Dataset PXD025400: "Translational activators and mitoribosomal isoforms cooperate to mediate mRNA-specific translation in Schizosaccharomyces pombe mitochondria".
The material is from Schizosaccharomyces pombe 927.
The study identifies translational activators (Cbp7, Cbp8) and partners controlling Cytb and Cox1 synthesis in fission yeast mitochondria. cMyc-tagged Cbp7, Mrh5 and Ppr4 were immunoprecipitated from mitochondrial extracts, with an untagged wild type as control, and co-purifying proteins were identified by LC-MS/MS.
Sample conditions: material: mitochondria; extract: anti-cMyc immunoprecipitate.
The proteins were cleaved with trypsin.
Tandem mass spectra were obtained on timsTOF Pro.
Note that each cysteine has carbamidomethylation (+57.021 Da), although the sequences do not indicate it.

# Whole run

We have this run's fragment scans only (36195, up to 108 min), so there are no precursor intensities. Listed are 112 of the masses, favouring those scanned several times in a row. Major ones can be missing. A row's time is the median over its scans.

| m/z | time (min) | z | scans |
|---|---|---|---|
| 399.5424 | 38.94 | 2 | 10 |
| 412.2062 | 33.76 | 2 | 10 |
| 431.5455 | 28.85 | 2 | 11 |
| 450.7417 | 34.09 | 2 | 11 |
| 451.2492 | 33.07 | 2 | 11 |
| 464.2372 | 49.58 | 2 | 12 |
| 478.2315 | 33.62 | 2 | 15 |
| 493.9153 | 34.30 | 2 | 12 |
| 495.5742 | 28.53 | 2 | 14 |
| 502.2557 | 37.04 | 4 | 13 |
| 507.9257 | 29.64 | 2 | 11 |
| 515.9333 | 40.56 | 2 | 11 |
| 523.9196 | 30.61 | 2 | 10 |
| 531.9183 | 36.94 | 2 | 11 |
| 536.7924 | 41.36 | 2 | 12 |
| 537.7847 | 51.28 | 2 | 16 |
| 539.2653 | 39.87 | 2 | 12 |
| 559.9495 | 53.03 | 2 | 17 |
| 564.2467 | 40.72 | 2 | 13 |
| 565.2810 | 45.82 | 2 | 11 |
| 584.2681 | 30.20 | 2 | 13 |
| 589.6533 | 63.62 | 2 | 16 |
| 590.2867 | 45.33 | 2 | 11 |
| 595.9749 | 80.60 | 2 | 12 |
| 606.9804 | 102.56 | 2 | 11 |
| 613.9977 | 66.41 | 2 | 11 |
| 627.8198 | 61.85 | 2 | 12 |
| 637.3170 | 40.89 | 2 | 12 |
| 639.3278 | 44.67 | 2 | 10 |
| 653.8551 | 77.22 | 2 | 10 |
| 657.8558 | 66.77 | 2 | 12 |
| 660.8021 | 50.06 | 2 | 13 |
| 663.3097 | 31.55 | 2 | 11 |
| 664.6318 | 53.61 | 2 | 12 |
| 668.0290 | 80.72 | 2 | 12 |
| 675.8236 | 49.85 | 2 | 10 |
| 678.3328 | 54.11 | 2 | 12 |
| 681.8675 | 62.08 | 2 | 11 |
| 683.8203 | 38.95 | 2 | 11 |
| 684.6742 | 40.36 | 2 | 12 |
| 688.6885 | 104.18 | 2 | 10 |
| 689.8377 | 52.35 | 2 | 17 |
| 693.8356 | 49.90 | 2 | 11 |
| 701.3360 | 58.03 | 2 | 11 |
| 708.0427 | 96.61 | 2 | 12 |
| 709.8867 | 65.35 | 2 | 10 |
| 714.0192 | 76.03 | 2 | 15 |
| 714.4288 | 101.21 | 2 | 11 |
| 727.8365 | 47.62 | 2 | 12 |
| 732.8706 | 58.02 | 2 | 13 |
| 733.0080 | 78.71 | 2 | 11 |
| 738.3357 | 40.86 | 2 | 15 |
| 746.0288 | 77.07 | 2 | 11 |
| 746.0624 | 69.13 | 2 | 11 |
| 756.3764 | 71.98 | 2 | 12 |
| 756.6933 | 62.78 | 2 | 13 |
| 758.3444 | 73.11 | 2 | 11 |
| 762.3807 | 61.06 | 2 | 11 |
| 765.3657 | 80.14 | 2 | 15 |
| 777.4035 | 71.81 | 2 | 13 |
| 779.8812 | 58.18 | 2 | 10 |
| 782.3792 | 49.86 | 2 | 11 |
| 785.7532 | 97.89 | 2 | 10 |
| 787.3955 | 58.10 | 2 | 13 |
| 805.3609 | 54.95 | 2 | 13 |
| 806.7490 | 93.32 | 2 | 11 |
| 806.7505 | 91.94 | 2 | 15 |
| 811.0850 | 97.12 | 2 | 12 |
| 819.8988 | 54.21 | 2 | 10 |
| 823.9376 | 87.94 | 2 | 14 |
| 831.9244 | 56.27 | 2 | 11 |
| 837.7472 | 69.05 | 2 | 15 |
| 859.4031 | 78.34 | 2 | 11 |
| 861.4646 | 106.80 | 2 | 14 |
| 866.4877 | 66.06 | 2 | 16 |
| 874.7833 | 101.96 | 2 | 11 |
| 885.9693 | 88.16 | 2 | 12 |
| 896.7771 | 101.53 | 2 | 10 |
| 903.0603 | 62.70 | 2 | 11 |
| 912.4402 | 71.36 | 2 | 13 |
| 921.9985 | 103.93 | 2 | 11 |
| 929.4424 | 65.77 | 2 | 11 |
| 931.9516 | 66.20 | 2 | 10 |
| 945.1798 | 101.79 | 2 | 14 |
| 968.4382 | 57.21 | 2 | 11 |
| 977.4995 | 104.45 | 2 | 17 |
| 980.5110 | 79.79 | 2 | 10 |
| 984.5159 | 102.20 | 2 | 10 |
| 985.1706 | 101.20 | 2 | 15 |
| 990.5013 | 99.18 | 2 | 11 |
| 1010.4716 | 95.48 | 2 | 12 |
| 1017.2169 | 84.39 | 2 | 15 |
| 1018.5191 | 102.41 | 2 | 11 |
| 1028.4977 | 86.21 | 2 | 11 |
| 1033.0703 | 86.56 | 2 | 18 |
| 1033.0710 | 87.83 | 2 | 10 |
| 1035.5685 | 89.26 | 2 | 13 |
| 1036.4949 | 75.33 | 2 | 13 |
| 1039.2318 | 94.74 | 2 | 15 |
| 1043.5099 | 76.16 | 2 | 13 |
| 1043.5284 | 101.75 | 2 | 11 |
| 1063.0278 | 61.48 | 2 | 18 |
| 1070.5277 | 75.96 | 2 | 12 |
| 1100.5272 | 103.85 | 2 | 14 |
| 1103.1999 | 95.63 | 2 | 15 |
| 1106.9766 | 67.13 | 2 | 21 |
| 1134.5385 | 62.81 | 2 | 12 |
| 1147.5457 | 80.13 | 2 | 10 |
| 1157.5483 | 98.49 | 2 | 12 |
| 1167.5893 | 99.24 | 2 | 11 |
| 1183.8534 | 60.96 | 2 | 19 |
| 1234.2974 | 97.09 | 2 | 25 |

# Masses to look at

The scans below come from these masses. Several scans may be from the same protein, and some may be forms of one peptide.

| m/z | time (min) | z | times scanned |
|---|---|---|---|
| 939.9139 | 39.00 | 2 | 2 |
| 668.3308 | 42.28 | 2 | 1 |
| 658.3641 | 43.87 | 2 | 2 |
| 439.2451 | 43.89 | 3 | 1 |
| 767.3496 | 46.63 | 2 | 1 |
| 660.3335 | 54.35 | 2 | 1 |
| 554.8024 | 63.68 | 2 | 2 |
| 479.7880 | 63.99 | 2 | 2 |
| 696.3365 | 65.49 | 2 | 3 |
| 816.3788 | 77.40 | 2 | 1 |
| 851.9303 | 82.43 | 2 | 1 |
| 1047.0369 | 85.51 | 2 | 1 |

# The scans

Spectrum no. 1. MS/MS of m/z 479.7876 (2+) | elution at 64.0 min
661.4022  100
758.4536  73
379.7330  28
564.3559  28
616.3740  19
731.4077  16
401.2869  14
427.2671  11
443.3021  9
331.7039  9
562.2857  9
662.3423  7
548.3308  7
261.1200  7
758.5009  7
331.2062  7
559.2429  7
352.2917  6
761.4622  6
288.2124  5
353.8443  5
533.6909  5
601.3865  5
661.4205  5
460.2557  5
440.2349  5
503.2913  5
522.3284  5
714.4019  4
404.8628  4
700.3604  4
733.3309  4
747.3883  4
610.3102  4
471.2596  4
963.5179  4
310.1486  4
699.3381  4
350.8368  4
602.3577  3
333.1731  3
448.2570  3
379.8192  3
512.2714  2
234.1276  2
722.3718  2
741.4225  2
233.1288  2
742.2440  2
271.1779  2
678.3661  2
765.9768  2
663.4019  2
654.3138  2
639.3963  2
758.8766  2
Labelled peaks:
y2-NH3 271.1779
y5²⁺ 331.2062
y6²⁺ 379.7330
y3 401.2869
internal LPPY 471.2596
y4 564.3559
y5 661.4022
y6-NH3 741.4225
y6 758.4536
What it could be:
#1 SLPPYIIR	0.95

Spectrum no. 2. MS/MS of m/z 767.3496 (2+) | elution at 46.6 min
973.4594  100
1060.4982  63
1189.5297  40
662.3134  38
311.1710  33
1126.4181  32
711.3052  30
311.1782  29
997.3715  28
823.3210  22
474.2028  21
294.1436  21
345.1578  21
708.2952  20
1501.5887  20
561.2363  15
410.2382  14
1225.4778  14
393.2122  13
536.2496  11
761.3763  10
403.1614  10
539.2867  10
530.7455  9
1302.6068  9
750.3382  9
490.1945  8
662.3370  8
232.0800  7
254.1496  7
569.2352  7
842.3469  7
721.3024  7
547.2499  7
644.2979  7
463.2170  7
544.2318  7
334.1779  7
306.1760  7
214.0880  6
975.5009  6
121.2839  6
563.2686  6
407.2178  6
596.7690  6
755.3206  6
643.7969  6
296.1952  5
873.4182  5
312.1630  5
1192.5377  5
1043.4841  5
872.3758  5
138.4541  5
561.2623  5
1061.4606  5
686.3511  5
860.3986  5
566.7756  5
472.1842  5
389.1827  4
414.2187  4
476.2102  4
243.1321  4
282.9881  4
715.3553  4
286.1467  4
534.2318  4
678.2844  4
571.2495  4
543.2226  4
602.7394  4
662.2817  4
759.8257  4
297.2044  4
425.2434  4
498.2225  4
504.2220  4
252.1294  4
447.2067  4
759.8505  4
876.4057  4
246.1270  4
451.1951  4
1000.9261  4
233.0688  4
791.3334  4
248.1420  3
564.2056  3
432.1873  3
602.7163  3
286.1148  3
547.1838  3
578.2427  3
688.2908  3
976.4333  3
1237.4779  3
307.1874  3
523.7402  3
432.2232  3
Labelled peaks:
y2-NH3 286.1467
b3 345.1578
internal CLE 403.1614
y3 432.2232
b4 474.2028
internal CLES 490.1945
y9²⁺ 530.7455
b5-H2O 543.2226
y4-NH3 544.2318
b5 561.2363
y4 561.2623
y5-H2O 644.2979
y5 662.3134
y6 761.3763
b8 872.3758
y7 876.4057
y8 973.4594
y9-NH3 1043.4841
y9 1060.4982
y10 1189.5297
y11 1302.6068
What it could be:
#1 ACLESPDVTEEQR	0.99

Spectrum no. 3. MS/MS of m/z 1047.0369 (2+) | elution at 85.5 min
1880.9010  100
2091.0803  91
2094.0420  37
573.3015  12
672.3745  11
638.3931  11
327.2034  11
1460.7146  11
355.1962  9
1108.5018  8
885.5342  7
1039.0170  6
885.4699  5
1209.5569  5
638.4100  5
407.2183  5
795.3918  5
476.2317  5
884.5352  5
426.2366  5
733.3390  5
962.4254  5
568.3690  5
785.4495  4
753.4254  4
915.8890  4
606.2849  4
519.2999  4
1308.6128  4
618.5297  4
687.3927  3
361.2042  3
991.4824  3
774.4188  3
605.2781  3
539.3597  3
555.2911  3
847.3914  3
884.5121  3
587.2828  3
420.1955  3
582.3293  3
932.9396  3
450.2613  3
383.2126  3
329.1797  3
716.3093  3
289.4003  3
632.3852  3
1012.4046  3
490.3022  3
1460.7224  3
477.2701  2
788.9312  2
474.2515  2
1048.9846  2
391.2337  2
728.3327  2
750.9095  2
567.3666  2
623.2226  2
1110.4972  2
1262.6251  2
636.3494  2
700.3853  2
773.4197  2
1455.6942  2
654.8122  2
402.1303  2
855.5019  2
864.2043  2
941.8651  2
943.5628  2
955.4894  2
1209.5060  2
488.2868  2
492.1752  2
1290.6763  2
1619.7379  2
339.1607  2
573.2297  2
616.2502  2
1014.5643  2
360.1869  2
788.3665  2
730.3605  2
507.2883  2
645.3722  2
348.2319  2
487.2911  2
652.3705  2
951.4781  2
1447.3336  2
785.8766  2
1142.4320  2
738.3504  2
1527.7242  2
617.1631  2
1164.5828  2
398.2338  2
Labelled peaks:
internal PSGI 355.1962
y3 361.2042
internal PSGIA 426.2366
y4 476.2317
internal PSGIAF 573.3015
y5 605.2781
b7 638.3931
y11²⁺ 654.8122
y6-NH3 716.3093
y12²⁺ 728.3327
y6 733.3390
b8 785.4495
y7 847.3914
b9 884.5352
y9 1108.5018
y10 1209.5569
y11 1308.6128
y12 1455.6942
y17 1880.9010
What it could be:
#1 LVPSGIAFVTFNNQEDVDK	0.99

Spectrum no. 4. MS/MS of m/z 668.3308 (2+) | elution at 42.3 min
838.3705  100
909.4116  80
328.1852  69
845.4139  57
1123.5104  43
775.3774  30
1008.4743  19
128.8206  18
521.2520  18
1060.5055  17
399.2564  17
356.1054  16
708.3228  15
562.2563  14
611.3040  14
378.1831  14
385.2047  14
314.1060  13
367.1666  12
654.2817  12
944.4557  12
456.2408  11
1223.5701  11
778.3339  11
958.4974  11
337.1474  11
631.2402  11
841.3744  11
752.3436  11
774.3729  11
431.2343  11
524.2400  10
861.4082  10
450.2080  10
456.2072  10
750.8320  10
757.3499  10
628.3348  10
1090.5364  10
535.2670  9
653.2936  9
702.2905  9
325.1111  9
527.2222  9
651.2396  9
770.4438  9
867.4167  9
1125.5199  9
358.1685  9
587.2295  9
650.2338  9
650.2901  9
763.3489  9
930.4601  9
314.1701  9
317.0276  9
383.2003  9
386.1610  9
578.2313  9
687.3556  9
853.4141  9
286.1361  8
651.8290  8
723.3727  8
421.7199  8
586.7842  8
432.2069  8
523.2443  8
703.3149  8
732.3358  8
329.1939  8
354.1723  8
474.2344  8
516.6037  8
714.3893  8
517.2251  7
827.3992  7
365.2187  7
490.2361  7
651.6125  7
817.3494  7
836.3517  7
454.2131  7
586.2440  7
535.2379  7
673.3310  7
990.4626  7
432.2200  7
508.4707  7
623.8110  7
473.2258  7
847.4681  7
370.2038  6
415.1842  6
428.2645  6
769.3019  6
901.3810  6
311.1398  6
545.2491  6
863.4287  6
Labelled peaks:
internal VDV 314.1701
b3 328.1852
y6-H2O²⁺ 367.1666
internal VDVA 385.2047
y3 450.2080
y4 521.2520
y10²⁺ 562.2563
y5 650.2901
y7-CH4SO 774.3729
y7 838.3705
y8-CH4SO 845.4139
y8 909.4116
y9-H2O 990.4626
y9 1008.4743
y10 1123.5104
What it could be:
#1 IVDVASTEAQM(ox)R	0.99

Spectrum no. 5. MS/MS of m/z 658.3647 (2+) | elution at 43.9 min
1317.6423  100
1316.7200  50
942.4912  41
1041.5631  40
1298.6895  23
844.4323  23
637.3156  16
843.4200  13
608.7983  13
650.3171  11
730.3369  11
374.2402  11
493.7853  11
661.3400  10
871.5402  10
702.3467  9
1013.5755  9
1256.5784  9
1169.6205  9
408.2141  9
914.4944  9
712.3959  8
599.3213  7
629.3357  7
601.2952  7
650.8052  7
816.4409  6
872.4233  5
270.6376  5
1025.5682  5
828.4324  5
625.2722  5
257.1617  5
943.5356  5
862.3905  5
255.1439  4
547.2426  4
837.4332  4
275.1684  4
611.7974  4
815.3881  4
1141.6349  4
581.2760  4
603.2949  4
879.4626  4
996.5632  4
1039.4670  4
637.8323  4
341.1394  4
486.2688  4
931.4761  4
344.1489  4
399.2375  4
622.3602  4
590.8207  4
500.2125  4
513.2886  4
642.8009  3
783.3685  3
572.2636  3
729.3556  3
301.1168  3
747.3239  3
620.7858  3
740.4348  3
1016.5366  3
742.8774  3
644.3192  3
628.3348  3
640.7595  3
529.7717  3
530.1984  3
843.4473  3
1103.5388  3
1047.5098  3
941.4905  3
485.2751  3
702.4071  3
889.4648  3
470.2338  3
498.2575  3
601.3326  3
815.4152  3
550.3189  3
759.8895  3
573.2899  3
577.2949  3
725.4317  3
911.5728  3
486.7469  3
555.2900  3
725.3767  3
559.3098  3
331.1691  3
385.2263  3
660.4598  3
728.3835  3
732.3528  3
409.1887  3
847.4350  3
Labelled peaks:
y2-H2O 257.1617
y2 275.1684
y3 374.2402
internal REI 399.2375
y8-NH3²⁺ 485.2751
y8²⁺ 493.7853
y10-NH3²⁺ 599.3213
b5 601.2952
a6 702.3467
b6 730.3369
b7 843.4200
y7 871.5402
a8 914.4944
b8 942.4912
b9 1041.5631
b10 1169.6205
What it could be:
#1 TLDDREIVVQK	0.99

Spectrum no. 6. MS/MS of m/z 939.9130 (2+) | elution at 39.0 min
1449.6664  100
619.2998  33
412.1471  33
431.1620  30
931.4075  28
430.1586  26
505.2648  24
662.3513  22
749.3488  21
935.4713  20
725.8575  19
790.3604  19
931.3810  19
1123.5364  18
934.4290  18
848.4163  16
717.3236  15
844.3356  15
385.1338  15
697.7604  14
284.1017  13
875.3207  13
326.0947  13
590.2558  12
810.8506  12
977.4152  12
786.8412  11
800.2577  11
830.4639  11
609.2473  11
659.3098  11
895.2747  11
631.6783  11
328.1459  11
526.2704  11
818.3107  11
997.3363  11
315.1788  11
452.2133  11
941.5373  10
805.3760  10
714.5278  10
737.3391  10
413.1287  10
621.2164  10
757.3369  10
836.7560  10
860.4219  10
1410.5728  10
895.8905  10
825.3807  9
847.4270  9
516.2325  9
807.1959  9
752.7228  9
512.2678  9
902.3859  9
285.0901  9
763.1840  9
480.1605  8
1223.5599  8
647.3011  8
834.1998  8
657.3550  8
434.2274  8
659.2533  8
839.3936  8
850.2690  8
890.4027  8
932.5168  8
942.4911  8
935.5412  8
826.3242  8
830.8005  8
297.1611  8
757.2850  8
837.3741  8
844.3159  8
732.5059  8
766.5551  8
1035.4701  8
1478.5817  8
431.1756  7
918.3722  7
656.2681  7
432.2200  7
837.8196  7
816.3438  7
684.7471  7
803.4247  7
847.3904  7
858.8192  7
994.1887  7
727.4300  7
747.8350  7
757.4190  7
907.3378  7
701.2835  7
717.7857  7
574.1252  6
Labelled peaks:
b4-H2O 412.1471
b4-NH3 413.1287
b4 430.1586
y4 434.2274
y5 505.2648
internal PETST 516.2325
y6 619.2998
b7 757.2850
b8-H2O 826.3242
b8 844.3356
y8 847.4270
parent-NH3²⁺ 931.4075
y9 934.4290
y12 1223.5599
y14 1449.6664
What it could be:
#1 NGEEPETSTSVENAESAK	0.99

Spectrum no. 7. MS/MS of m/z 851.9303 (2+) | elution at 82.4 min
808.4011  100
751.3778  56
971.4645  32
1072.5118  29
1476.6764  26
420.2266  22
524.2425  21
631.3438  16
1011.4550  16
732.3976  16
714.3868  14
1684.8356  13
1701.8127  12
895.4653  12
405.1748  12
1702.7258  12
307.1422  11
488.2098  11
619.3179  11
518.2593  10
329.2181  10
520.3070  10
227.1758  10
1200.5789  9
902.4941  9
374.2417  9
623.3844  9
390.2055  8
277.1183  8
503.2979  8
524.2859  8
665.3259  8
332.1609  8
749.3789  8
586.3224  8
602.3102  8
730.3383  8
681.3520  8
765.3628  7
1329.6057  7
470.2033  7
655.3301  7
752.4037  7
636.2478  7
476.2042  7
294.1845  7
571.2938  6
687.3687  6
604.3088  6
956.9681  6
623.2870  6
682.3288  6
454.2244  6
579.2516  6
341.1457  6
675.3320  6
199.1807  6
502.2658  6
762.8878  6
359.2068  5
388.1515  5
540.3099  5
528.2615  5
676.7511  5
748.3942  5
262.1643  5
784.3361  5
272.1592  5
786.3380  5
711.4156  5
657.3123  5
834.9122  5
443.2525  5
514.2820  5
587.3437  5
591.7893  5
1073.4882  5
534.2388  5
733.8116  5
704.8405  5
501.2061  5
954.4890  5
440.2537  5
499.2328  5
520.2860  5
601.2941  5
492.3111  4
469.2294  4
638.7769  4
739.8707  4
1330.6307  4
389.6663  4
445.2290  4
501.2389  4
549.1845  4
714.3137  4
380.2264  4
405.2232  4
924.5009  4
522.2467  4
Labelled peaks:
a2 199.1807
b2 227.1758
internal FE 277.1183
y2 307.1422
internal PSF 332.1609
b3 374.2417
internal FEQ 405.1748
y3 420.2266
internal LFEQ 518.2593
y10-H2O²⁺ 591.7893
b5 631.3438
b6-H2O 714.3868
y12-NH3²⁺ 730.3383
b6 732.3976
y6 751.3778
y7 808.4011
b7 895.4653
y8 971.4645
y9 1072.5118
y10 1200.5789
y11 1329.6057
y12 1476.6764
What it could be:
#1 ILFEQTYGPSFICK	0.99

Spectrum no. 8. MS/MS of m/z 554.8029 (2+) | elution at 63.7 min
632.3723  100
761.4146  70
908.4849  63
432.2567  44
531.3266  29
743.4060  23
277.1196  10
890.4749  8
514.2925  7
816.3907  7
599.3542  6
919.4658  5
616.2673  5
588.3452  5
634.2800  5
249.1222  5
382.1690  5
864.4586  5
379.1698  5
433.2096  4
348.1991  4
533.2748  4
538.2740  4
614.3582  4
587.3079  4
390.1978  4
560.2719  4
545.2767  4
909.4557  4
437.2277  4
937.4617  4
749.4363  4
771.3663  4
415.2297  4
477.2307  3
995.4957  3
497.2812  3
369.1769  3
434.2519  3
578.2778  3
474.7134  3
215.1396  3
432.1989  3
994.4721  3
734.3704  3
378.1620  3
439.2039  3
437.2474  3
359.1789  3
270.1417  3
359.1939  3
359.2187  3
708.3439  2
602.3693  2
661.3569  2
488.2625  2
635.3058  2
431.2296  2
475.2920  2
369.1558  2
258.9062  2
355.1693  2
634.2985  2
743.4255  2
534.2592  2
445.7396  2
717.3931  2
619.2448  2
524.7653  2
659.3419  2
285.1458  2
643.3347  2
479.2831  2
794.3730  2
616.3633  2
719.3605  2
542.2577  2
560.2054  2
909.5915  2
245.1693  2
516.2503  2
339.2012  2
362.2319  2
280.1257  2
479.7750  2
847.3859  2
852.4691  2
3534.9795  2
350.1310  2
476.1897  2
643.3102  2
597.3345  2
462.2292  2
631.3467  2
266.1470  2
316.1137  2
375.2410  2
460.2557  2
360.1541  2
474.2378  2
Labelled peaks:
internal FE-CO 249.1222
internal FE 277.1196
internal TVGT 359.1939
y4-NH3 415.2297
y4 432.2567
y8-H2O²⁺ 445.7396
b4 477.2307
y5-NH3 514.2925
y5 531.3266
b5-H2O 560.2719
b5 578.2778
y6-H2O 614.3582
y6 632.3723
b6-H2O 659.3419
b7 734.3704
y7-H2O 743.4060
y7 761.4146
y8-H2O 890.4749
y8 908.4849
What it could be:
#1 SLFETVGTVR	0.99

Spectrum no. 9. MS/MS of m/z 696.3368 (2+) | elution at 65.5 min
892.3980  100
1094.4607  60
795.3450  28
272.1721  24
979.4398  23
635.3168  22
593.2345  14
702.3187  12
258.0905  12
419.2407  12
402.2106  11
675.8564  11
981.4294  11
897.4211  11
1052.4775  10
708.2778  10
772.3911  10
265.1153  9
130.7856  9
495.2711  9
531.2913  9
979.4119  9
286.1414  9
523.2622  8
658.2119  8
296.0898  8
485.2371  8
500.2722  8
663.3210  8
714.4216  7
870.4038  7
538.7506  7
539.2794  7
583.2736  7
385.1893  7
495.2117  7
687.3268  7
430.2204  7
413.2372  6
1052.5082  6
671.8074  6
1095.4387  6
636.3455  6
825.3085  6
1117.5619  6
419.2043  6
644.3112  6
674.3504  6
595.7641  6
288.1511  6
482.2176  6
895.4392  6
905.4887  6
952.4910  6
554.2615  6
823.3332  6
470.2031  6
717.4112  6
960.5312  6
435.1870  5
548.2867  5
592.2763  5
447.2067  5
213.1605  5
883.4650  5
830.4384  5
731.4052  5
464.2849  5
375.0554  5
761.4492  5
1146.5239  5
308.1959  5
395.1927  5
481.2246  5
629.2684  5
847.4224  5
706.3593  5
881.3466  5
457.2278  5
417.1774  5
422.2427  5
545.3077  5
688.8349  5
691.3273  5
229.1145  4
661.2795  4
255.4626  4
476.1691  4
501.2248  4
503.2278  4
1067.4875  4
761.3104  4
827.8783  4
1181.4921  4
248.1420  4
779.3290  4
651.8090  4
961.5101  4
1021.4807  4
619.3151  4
Labelled peaks:
y2 272.1721
y3-NH3 402.2106
b4 413.2372
y3 419.2407
b5 500.2722
y4 548.2867
y10-NH3²⁺ 595.7641
y5 635.3168
y11-H2O²⁺ 651.8090
parent-H2O²⁺ 687.3268
y6 795.3450
y7 892.3980
y8 979.4398
y9 1094.4607
What it could be:
#1 ALIDSPCSEFPR	0.99

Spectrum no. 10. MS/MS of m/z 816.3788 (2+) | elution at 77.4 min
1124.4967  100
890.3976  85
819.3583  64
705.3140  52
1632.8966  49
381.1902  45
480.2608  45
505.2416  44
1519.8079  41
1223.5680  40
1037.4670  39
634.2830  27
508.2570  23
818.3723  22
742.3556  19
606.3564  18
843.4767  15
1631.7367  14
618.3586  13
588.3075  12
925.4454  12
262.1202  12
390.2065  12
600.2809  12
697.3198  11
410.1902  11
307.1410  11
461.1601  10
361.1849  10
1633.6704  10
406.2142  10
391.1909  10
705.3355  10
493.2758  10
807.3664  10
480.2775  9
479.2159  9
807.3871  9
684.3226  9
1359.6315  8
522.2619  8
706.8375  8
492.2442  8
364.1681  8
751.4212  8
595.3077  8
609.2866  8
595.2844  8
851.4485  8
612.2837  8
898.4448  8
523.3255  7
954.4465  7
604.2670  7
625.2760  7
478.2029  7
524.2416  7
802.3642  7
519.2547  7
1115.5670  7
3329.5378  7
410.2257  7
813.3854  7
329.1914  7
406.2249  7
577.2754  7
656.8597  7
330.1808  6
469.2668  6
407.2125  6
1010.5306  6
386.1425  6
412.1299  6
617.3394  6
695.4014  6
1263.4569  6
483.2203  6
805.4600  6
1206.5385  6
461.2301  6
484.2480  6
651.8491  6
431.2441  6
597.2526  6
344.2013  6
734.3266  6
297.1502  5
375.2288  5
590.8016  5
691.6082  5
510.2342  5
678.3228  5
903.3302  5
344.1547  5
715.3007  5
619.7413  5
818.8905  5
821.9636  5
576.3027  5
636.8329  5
Labelled peaks:
b3 262.1202
y3 390.2065
y7²⁺ 410.1902
a5 480.2608
y4 505.2416
b5 508.2570
y9-H2O²⁺ 510.2342
b6-H2O 577.2754
b6 595.2844
y11²⁺ 612.2837
y5 634.2830
y6 705.3140
y13-H2O²⁺ 705.3355
b7 742.3556
parent-H2O²⁺ 807.3664
b8 813.3854
y7 819.3583
y8 890.3976
y9 1037.4670
y10 1124.4967
y11-NH3 1206.5385
y11 1223.5680
parent 1631.7367
What it could be:
#1 GFGFVSFANAEDQSR	0.99

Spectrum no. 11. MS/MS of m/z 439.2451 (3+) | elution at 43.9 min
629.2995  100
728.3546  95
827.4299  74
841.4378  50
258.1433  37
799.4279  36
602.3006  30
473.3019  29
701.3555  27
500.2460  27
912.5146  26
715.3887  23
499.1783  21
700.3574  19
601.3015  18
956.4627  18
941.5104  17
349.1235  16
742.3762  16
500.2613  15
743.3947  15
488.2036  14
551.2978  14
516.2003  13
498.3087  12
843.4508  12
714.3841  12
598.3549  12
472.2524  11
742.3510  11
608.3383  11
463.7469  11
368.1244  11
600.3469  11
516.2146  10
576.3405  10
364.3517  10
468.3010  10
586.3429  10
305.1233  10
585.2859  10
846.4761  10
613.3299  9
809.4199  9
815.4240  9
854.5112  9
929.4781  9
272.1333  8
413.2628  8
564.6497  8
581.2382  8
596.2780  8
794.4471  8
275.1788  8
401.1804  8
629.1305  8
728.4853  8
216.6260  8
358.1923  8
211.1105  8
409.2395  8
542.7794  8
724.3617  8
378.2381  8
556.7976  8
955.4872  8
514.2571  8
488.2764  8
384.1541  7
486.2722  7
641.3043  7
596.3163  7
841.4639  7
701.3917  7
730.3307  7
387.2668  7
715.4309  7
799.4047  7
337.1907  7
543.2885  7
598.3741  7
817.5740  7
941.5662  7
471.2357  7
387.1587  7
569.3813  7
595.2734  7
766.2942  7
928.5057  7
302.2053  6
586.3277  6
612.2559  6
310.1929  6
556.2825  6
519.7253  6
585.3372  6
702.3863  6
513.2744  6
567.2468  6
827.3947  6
Labelled peaks:
y2-NH3 258.1433
y4 473.3019
y9-NH3²⁺ 542.7794
y9²⁺ 551.2978
b5 601.3015
y6 715.4309
b6 730.3307
y7-NH3 854.5112
What it could be:
#1 TLDDREIVVQK	0.90

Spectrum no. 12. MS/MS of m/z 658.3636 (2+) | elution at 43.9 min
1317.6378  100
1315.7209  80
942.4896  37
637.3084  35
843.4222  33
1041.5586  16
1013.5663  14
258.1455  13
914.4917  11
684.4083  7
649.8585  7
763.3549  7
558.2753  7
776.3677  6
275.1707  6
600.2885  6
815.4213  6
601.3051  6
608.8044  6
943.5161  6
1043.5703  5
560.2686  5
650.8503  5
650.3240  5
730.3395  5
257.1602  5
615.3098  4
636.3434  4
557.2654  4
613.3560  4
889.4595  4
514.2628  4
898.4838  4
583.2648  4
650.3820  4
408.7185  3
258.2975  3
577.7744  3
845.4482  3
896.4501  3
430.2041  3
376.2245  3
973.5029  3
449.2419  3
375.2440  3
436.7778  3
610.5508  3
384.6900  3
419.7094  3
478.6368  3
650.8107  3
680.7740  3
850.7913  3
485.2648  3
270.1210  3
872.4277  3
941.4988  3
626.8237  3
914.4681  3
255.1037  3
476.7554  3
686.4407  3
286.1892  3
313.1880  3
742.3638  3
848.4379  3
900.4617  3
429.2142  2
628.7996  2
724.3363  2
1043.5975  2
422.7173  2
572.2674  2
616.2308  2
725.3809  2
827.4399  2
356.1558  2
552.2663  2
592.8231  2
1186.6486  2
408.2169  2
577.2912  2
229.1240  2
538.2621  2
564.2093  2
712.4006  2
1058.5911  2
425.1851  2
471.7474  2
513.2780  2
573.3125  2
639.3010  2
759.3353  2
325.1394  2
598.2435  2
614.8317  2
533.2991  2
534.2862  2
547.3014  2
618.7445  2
Same precursor as scan 5 and at about the same time. Recurring here: that scan's b5, b6, b7, b8, b9 and y2.
Labelled peaks:
y2-H2O 257.1602
y2-NH3 258.1455
y2 275.1707
b8²⁺ 471.7474
y8-NH3²⁺ 485.2648
b5 601.3051
parent-NH3²⁺ 649.8585
b6 730.3395
a7 815.4213
b7 843.4222
a8 914.4917
b8 942.4896
a9 1013.5663
b9 1041.5586
parent 1315.7209
What it could be:
#1 TLDDREIVVQK	0.95

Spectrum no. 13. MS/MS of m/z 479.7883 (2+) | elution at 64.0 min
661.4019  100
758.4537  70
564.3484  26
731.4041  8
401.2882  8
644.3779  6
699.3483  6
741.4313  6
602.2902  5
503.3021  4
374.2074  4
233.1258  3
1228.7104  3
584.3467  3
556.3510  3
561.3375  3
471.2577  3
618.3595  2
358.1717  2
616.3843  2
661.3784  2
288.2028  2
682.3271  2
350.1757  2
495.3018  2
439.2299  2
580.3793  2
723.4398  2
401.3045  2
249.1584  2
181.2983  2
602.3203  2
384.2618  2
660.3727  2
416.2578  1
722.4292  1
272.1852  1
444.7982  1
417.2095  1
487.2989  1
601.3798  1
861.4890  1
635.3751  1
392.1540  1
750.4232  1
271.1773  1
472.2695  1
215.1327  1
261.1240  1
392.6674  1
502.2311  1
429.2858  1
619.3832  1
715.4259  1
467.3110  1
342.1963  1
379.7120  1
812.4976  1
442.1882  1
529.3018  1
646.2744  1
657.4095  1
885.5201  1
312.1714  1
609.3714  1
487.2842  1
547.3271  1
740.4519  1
The same precursor as scan 1 and at about the same time. The peaks in common include scan 1's y3, y4, y5 and y6.
Labelled peaks:
internal PY-CO 233.1258
internal PY 261.1240
y2-NH3 271.1773
y2 288.2028
internal PYI 374.2074
y3-NH3 384.2618
y3 401.2882
internal LPPY 471.2577
y4-NH3 547.3271
y4 564.3484
internal PPYII 584.3467
y5-NH3 644.3779
y5 661.4019
y6-NH3 741.4313
y6 758.4537
What it could be:
#1 SLPPYIIR	0.99

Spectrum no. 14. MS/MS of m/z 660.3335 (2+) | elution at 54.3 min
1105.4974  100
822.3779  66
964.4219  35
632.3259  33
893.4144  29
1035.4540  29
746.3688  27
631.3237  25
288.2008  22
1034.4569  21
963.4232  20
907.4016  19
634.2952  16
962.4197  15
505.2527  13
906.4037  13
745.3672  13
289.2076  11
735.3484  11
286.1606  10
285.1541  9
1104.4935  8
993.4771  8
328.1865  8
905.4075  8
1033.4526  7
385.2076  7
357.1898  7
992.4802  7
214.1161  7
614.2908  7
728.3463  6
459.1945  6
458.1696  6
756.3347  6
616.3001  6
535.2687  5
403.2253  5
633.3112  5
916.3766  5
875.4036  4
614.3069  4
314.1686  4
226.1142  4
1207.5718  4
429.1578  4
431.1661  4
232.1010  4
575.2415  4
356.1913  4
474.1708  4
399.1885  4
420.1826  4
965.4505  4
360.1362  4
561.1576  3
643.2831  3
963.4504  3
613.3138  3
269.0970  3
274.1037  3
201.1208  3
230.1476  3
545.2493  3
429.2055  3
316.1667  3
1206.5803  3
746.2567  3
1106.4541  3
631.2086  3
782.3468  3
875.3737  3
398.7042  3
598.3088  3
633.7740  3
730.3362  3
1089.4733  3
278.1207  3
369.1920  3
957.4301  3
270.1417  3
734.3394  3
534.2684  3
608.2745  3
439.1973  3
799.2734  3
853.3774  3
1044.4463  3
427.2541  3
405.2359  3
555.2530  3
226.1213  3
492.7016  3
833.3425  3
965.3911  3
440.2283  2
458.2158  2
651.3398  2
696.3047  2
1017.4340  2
Against scan 4, this peptide measures about 15.99 Da lighter. The peaks in common include scan 4's b3. Shifted by that mass: scan 4's y4 to 505.2527, y5 to 634.2952, y7 to 822.3779, y8 to 893.4144, y9 to 992.4802.
Labelled peaks:
b3 328.1865
b4 427.2541
y4 505.2527
y10-H2O²⁺ 545.2493
y5 634.2952
y6 735.3484
y7 822.3779
y8-H2O 875.4036
y8 893.4144
y9 992.4802
y9+i 993.4771
y11 1206.5803
What it could be:
#1 IVDVASTEAQMR	0.99

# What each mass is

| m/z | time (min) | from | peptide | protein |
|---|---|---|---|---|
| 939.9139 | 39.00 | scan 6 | NGEEPETSTSVENAESAK | tcg1 |
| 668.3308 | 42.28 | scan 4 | IVDVASTEAQM(ox)R | SPBP35G2.14 |
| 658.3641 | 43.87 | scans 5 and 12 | TLDDREIVVQK | tcg1 |
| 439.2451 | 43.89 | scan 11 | TLDDREIVVQK | tcg1 |
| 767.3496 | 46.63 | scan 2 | ACLESPDVTEEQR | SPBP35G2.14 |
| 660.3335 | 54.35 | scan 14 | IVDVASTEAQMR | SPBP35G2.14 |
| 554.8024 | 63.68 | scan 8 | SLFETVGTVR | tcg1 |
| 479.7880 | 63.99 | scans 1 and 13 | SLPPYIIR | tcg1 |
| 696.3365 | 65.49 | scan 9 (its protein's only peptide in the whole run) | ALIDSPCSEFPR | rpl14 (rests on one peptide) |
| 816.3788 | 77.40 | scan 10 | GFGFVSFANAEDQSR | tcg1 |
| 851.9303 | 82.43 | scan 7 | ILFEQTYGPSFICK | SPBP35G2.14 |
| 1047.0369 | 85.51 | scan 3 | LVPSGIAFVTFNNQEDVDK | tcg1 |

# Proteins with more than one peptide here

- Scans 1, 3, 5, 6, 8, 10, 11, 12 and 13: 6 peptides of Single-stranded TG1-3 DNA-binding protein (tcg1, Q9HEQ9). These scans cover residues 63-72, 87-105, 114-124, 143-160, 240-247 and 260-274 of its 349 residues.
- Scans 2, 4, 7 and 14: 3 peptides of Pumilio domain-containing protein P35G2.14 (SPBP35G2.14, Q9P789). These scans cover residues 830-841, 901-913 and 1010-1023 of its 1065 residues.